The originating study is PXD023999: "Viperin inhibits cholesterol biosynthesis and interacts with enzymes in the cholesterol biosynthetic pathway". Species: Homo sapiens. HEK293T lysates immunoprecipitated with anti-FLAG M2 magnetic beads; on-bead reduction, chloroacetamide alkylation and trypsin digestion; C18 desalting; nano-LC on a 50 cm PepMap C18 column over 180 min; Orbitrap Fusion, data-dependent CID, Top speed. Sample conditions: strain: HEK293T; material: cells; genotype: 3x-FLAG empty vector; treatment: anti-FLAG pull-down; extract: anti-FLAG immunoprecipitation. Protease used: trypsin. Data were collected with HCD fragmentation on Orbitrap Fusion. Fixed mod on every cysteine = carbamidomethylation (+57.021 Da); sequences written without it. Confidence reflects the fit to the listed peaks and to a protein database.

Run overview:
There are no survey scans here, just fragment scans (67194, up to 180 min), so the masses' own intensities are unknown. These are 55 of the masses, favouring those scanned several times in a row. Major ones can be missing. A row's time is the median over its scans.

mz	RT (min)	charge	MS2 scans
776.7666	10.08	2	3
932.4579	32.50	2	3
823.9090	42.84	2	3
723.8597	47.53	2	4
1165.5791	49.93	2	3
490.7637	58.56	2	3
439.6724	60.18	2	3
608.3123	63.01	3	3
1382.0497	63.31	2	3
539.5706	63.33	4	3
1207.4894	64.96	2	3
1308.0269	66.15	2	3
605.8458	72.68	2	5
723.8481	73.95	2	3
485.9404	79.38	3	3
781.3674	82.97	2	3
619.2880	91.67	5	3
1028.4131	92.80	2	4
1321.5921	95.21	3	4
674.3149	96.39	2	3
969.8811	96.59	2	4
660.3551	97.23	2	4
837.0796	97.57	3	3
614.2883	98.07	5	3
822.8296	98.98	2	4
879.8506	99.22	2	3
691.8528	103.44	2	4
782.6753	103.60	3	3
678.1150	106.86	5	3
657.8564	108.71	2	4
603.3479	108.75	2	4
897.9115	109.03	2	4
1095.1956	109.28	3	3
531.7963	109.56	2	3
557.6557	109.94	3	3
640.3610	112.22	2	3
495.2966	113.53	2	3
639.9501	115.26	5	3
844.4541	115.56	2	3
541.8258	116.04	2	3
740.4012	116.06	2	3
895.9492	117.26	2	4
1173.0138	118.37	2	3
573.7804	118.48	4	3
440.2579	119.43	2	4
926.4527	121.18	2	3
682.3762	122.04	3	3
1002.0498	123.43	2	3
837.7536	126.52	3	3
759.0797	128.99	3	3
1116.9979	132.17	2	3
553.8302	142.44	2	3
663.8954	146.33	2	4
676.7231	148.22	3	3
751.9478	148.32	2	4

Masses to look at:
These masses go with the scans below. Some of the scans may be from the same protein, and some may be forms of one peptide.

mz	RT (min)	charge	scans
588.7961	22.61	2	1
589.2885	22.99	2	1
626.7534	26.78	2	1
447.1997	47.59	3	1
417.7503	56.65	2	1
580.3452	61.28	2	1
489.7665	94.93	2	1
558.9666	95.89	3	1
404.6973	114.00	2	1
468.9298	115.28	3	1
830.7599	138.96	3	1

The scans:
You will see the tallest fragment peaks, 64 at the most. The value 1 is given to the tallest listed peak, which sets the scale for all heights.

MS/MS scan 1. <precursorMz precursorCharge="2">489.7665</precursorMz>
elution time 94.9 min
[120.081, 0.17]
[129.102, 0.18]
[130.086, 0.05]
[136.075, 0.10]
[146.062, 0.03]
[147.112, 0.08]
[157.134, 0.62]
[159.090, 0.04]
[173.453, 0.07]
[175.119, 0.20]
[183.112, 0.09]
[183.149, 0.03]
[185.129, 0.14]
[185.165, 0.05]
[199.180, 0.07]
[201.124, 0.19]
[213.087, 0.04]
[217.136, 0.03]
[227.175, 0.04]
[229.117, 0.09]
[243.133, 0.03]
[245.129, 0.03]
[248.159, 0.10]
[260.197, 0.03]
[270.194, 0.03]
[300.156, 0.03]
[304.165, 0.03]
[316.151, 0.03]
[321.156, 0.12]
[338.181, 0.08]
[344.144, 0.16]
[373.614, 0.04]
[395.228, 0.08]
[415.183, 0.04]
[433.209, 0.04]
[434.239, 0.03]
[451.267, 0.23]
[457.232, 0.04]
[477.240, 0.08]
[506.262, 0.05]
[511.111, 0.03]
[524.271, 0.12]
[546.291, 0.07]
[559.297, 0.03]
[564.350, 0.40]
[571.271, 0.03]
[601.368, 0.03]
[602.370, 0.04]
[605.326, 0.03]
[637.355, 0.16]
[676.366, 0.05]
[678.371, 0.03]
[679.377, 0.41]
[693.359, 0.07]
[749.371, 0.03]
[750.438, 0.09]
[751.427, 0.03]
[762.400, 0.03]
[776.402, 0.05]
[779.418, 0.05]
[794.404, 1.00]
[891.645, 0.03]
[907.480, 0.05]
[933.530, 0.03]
Top hit: ALDDIIYR, probability 99%
Fragment ions: {"Imm-Y": 136.075, "a2": 157.134, "y1": 175.119, "b2": 185.129, "internal II-CO": 199.180, "internal II": 227.175, "b3": 300.156, "y2-NH3": 321.156, "y2": 338.181, "internal LDD": 344.144, "b4": 415.183, "y3-NH3": 434.239, "y3": 451.267, "internal LDDI": 457.232, "y4": 564.350, "y5": 679.377, "y6": 794.404, "y7": 907.480}
Further peaks fit a co-eluting peptide: EVILEFTK/2 at m/z 489.78, with y1 147.112, b2 229.117, y2 248.159, y3 395.228, y4 524.271, y5 637.355, y6 750.438

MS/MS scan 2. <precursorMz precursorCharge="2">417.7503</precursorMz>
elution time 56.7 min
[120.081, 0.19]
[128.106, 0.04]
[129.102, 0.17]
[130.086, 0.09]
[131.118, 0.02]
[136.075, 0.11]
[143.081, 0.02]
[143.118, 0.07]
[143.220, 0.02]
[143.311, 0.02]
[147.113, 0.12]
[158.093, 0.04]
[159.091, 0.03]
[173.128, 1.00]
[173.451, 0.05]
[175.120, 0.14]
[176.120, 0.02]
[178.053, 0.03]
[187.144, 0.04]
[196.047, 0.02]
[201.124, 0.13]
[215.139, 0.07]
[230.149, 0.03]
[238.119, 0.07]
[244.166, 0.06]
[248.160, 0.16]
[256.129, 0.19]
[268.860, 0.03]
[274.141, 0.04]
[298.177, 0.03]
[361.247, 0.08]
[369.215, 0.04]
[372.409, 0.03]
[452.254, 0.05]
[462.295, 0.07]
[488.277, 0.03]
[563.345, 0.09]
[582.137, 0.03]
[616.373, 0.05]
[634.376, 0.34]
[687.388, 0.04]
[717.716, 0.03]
Top hit: SLATTLTK, probability 99%
Fragment ions: {"y1-H2O": 129.102, "y1-NH3": 130.086, "y1": 147.113, "a2": 173.128, "internal TL-CO": 187.144, "b2": 201.124, "internal TL": 215.139, "y2-H2O": 230.149, "a3": 244.166, "y2": 248.160, "internal ATT-H2O": 256.129, "internal ATT": 274.141, "y3": 361.247, "y4": 462.295, "y5": 563.345, "y6-H2O": 616.373, "y6": 634.376}

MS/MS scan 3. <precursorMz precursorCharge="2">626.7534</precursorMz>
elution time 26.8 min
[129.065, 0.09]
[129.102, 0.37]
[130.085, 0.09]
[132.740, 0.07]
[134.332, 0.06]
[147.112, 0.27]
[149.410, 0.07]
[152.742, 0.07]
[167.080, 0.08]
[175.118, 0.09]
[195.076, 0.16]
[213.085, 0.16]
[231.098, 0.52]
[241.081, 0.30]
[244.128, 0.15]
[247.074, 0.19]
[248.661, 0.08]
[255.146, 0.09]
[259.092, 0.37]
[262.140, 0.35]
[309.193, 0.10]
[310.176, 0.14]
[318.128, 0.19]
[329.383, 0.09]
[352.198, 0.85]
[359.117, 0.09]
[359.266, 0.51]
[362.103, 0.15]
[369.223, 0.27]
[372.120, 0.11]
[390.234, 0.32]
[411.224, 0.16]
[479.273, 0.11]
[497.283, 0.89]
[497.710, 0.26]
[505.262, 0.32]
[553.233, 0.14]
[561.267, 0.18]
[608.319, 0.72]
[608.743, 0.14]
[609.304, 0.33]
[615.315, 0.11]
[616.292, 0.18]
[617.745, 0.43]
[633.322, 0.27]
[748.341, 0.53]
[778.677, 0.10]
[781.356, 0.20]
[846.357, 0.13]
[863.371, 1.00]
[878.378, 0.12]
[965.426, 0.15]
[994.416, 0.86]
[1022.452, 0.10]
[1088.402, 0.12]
Top hit: EEMDDQDKDK, probability 99%
Fragment ions: {"y1-H2O": 129.102, "y1-NH3": 130.085, "y1": 147.112, "a2": 231.098, "b2-H2O": 241.081, "y2-H2O": 244.128, "internal MD": 247.074, "b2": 259.092, "y2": 262.140, "internal DDQ": 359.117, "internal MDD": 362.103, "b3-H2O": 372.120, "y3": 390.234, "y8++": 497.710, "y4": 505.262, "y9-H2O++": 553.233, "y5-H2O": 615.315, "y5-NH3": 616.292, "precursor-H2O++": 617.745, "y5": 633.322, "y6": 748.341, "y7-NH3": 846.357, "y7": 863.371, "y8": 994.416}

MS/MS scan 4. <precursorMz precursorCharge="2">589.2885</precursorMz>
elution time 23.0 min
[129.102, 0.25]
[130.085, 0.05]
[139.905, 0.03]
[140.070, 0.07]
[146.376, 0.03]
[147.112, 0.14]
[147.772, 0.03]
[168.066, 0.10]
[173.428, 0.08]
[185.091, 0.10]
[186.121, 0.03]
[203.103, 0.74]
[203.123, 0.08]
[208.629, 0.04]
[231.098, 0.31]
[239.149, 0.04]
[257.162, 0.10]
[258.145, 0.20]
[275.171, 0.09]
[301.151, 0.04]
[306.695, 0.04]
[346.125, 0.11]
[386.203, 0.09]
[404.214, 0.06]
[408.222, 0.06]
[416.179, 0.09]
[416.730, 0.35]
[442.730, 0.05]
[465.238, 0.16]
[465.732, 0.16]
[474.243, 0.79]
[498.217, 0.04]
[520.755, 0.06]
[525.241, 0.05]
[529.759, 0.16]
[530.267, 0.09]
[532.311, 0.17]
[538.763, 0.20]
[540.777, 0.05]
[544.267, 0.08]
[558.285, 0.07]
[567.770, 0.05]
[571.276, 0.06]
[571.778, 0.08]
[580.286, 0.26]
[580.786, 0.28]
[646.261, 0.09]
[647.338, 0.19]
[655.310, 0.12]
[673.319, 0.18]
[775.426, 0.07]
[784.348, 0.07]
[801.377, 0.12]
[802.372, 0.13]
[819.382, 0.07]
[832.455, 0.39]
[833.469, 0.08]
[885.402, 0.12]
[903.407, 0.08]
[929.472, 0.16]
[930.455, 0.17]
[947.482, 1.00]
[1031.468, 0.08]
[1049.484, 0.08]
Top hit: TEN(deam)GKDKEQK, probability 99%
Fragment ions: {"y1-H2O": 129.102, "y1-NH3": 130.085, "y1": 147.112, "a2": 203.103, "b2": 231.098, "y2-H2O": 257.162, "y2-NH3": 258.145, "y2": 275.171, "internal N(deam)GK": 301.151, "b3": 346.125, "y3-H2O": 386.203, "y3": 404.214, "y7-NH3++": 408.222, "internal N(deam)GKD": 416.179, "y7++": 416.730, "y8-H2O++": 465.238, "y8-NH3++": 465.732, "y8++": 474.243, "y9-H2O++": 529.759, "y4": 532.311, "y9++": 538.763, "precursor-H2O++": 580.286, "precursor-H2O++ isotope": 580.786, "b6": 646.261, "y5": 647.338, "y6": 775.426, "y7": 832.455, "b8-H2O": 885.402, "b8": 903.407, "y8-H2O": 929.472, "y8-NH3": 930.455, "y8": 947.482, "b9": 1031.468}

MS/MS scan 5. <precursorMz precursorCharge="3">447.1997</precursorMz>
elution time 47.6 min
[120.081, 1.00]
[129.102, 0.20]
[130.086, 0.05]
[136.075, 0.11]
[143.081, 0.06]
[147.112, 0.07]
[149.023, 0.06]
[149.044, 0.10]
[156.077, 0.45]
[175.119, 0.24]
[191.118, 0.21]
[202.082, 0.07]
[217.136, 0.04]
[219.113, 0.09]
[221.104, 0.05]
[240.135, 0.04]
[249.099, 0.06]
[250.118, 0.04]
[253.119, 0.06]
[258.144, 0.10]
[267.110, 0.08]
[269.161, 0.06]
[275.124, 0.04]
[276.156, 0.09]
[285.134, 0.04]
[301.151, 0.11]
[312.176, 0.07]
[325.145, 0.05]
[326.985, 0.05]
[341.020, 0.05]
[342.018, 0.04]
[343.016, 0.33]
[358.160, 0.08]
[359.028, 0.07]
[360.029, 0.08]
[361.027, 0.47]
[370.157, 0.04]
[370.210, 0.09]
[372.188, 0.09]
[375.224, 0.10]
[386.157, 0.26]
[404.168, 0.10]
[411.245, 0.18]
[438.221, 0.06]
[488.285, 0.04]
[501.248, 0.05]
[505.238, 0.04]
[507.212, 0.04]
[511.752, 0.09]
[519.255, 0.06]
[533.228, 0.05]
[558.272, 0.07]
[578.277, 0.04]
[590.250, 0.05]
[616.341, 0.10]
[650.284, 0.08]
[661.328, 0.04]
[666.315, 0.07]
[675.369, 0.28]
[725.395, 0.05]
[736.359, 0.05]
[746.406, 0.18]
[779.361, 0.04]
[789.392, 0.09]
Top hit: EHHFGSSGMTLH, probability 99%
Fragment ions: {"Imm-F": 120.081, "y1": 156.077, "b2-H2O": 249.099, "b2": 267.110, "y2": 269.161, "y3": 370.210, "b3-H2O": 386.157, "b3": 404.168, "y4": 501.248, "b4-H2O": 533.228, "y5": 558.272, "b5-H2O": 590.250}

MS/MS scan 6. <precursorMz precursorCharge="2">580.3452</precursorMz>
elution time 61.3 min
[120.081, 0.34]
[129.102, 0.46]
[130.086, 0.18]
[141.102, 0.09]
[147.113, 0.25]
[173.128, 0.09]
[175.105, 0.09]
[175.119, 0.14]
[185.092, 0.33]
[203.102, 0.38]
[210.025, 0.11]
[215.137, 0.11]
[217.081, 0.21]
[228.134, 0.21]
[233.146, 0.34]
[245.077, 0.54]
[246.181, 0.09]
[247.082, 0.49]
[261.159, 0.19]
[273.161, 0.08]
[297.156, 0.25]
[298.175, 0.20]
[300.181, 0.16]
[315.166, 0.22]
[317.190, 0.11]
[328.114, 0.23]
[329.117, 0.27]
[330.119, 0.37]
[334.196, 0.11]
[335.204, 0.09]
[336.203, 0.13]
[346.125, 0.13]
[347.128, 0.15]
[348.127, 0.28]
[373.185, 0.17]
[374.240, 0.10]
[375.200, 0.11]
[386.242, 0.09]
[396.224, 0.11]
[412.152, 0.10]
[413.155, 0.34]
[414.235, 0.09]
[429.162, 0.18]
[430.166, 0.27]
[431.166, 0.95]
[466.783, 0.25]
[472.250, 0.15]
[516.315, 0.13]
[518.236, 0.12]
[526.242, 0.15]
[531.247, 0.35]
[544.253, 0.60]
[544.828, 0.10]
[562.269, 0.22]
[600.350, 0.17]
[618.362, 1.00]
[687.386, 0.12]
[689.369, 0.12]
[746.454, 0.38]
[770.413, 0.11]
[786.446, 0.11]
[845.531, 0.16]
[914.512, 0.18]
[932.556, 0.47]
Top hit: AGVSVKPFQVK, probability 99%
Fragment ions: {"Imm-F": 120.081, "y1-H2O": 129.102, "y1-NH3": 130.086, "y1": 147.113, "b3": 228.134, "y2": 246.181, "b4-H2O": 297.156, "b4": 315.166, "internal PFQ": 373.185, "y3": 374.240, "internal FQV": 375.200, "a5": 386.242, "b5-H2O": 396.224, "b5": 414.235, "y8++": 466.783, "y9++": 516.315, "y10++": 544.828, "y5": 618.362, "y6": 746.454, "b8": 786.446, "y7": 845.531, "b9": 914.512, "y8": 932.556}

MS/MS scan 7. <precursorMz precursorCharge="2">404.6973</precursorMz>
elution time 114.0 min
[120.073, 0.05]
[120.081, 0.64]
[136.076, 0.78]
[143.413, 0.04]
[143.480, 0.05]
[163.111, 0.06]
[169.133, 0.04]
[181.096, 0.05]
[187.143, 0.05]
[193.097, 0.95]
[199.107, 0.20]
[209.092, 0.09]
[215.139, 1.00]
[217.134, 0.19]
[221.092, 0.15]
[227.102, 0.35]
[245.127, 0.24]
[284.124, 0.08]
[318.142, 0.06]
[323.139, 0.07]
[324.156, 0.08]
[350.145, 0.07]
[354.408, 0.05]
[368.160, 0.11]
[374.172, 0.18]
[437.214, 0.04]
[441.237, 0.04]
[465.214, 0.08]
Top hit: LTEASCK, probability 90%
Fragment ions: {"a2": 187.143, "b2": 215.139, "y4": 465.214}

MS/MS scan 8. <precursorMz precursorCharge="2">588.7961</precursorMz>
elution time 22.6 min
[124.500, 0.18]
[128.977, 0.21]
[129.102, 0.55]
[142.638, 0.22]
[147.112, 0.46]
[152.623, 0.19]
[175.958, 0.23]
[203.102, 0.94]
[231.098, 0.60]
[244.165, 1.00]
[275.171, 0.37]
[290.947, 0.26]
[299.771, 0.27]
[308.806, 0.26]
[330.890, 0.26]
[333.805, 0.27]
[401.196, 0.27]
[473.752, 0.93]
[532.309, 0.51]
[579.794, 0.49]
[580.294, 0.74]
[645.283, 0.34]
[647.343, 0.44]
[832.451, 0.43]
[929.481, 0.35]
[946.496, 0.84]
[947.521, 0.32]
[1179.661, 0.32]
Compared with scan 4, the neutral mass is about 0.98 Da lighter. The peaks in common include that scan's b2, y1, y2, y4 and y7. Moved by the same mass, divided by the ion's charge: that scan's b6 to 645.283, y8 to 946.496, y8++ to 473.752.
Top hit: TENGKDKEQK, probability 99%
Fragment ions: {"y1-H2O": 129.102, "y1": 147.112, "a2": 203.102, "b2": 231.098, "y2": 275.171, "y8++": 473.752, "y4": 532.309, "precursor-H2O++": 579.794, "b6": 645.283, "y7": 832.451, "y8": 946.496}

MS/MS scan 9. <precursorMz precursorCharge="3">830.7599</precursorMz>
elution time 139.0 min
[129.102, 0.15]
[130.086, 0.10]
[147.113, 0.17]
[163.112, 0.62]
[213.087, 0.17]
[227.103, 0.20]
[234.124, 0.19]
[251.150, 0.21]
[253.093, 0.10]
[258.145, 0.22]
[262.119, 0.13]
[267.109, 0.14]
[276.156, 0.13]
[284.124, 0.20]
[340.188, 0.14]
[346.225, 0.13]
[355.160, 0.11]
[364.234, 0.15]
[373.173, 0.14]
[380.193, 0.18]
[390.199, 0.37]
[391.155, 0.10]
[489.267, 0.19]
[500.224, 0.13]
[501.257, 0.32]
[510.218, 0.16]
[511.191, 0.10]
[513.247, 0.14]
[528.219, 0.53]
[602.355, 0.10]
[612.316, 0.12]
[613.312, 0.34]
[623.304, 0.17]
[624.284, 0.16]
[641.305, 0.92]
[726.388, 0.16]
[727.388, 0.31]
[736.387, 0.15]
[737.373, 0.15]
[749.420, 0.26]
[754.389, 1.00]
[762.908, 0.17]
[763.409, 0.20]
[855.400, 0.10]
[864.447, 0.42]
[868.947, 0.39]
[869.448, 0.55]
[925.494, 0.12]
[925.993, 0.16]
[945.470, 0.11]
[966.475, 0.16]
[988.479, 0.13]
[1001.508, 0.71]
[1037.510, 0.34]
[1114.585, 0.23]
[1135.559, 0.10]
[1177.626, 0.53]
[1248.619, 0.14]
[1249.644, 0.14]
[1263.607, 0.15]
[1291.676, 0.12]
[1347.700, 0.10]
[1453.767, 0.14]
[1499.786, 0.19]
Top hit: NFEHLIPDAPELIHDFLVNEK, probability 99%
Fragment ions: {"y1-H2O": 129.102, "y1-NH3": 130.086, "y1": 147.113, "internal PD": 213.087, "internal PE": 227.103, "a2": 234.124, "internal HL": 251.150, "internal HD": 253.093, "y2-H2O": 258.145, "b2": 262.119, "internal EH": 267.109, "y2": 276.156, "internal PDA": 284.124, "internal PEL": 340.188, "internal HLI": 364.234, "y3-NH3": 373.173, "internal EHL": 380.193, "y3": 390.199, "y4": 489.267, "a4": 500.224, "y8++": 501.257, "internal PDAPE": 510.218, "b4-NH3": 511.191, "internal IHDF": 513.247, "b4": 528.219, "y5": 602.355, "a5": 613.312, "internal PDAPEL": 623.304, "b5-NH3": 624.284, "b5": 641.305, "y12++": 727.388, "y6": 749.420, "b6": 754.389, "y13++": 762.908, "y13++ isotope": 763.409, "y7": 864.447, "y15++": 868.947, "y15++ isotope": 869.448, "y16++": 925.494, "y16++ isotope": 925.993, "b8": 966.475, "y8": 1001.508, "b9": 1037.510, "y9": 1114.585, "b11": 1263.607, "y12": 1453.767}

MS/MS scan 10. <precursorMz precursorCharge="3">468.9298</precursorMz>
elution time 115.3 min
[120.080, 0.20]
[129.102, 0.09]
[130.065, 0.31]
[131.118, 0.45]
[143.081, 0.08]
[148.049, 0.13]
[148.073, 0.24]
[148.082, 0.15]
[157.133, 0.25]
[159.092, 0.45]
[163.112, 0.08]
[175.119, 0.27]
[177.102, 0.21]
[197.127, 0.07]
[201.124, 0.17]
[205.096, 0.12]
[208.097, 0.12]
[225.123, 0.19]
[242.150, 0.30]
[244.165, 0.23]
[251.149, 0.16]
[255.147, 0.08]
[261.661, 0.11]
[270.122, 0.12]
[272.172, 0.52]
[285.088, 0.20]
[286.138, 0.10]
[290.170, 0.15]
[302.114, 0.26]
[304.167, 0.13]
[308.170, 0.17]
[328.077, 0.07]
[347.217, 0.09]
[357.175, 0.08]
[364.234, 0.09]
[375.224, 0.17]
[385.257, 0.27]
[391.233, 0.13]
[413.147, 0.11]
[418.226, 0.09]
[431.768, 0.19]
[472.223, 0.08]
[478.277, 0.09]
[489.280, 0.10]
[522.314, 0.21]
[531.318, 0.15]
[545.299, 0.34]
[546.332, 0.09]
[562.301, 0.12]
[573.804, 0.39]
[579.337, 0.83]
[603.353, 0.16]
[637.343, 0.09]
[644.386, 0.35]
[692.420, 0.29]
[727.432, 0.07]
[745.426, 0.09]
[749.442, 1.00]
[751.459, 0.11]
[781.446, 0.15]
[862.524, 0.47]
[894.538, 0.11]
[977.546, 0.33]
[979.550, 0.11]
Top hit: LQWDLGLGHLPR, probability 99%
Fragment ions: {"Imm-W": 159.092, "y1": 175.119, "b2-NH3": 225.123, "b2": 242.150, "internal HL": 251.149, "y2-NH3": 255.147, "y4++": 261.661, "y2": 272.172, "internal DLG": 286.138, "y5++": 290.170, "internal WD": 302.114, "internal LGH": 308.170, "y7++": 375.224, "y3": 385.257, "y8++": 431.768, "internal WDLG": 472.223, "y9++": 489.280, "y4": 522.314, "y10-NH3++": 573.804, "y5": 579.337, "y11-H2O++": 637.343, "y6": 692.420, "y7": 749.442, "y8": 862.524, "y9": 977.546}

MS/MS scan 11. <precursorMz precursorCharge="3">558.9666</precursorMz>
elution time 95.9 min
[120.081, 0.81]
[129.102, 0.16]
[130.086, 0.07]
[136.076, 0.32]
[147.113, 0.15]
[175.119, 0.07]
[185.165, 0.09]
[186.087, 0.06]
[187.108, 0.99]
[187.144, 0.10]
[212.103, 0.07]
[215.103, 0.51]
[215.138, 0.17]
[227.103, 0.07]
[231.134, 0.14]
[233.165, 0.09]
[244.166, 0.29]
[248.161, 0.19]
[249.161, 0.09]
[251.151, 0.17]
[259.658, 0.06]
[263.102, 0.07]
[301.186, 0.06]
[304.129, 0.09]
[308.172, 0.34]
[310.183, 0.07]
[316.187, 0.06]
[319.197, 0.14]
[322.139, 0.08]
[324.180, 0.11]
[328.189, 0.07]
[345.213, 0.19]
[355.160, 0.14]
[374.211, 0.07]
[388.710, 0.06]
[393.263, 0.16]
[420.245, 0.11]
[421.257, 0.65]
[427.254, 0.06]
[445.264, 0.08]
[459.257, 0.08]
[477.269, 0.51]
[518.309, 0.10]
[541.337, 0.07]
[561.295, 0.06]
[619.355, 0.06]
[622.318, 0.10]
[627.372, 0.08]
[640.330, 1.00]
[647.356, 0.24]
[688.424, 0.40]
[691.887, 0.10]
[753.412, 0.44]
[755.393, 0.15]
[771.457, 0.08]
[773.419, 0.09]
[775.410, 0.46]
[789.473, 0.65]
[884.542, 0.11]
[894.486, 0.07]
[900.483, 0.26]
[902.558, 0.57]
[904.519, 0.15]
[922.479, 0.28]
Top hit: LHGLPEQFLYGTATK, probability 99%
Fragment ions: {"Imm-F": 120.081, "y1-H2O": 129.102, "y1-NH3": 130.086, "Imm-Y": 136.076, "y1": 147.113, "internal PE": 227.103, "y2-NH3": 231.134, "y2": 248.161, "b2": 251.151, "b5++": 259.658, "y3-H2O": 301.186, "internal YGT-H2O": 304.129, "b3": 308.172, "y3": 319.197, "internal YGT": 322.139, "b6++": 324.180, "internal PEQ": 355.160, "a4": 393.263, "y4": 420.245, "b4": 421.257, "y5-H2O": 459.257, "y5": 477.269, "b5": 518.309, "a6": 619.355, "y6-H2O": 622.318, "y6": 640.330, "b6": 647.356, "y7": 753.412, "b7": 775.410, "a8": 894.486, "y8": 900.483, "b8": 922.479}

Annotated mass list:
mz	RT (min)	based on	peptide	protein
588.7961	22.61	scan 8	TENGKDKEQK	THRAP3
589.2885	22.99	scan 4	TEN(deam)GKDKEQK	THRAP3
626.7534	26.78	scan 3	EEMDDQDKDK	THRAP3
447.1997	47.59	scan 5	EHHFGSSGMTLH	THRAP3
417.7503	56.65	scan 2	SLATTLTK	COPB1
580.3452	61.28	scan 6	AGVSVKPFQVK	TOP2B
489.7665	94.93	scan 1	ALDDIIYR	HYCC1 (or a close relative)
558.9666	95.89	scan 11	LHGLPEQFLYGTATK	TOP2B
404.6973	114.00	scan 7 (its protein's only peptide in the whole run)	LTEASCK	NLRP7 (rests on one peptide)
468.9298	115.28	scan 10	LQWDLGLGHLPR	RRP12
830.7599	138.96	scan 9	NFEHLIPDAPELIHDFLVNEK	COPB1

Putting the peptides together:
- Scans 2 and 9: 2 peptides of Coatomer subunit beta (COPB1, P53618). These scans cover residues 165-185 and 556-563 of its 953 residues.
- Scans 3, 4, 5 and 8: 3 peptides of Thyroid hormone receptor-associated protein 3 (THRAP3, Q9Y2W1). These scans cover residues 354-363, 428-437 and 640-651 of its 955 residues.
- Scans 6 and 11: 2 peptides of DNA topoisomerase 2-beta (TOP2B, Q02880). These scans cover residues 368-378 and 698-712 of its 1626 residues.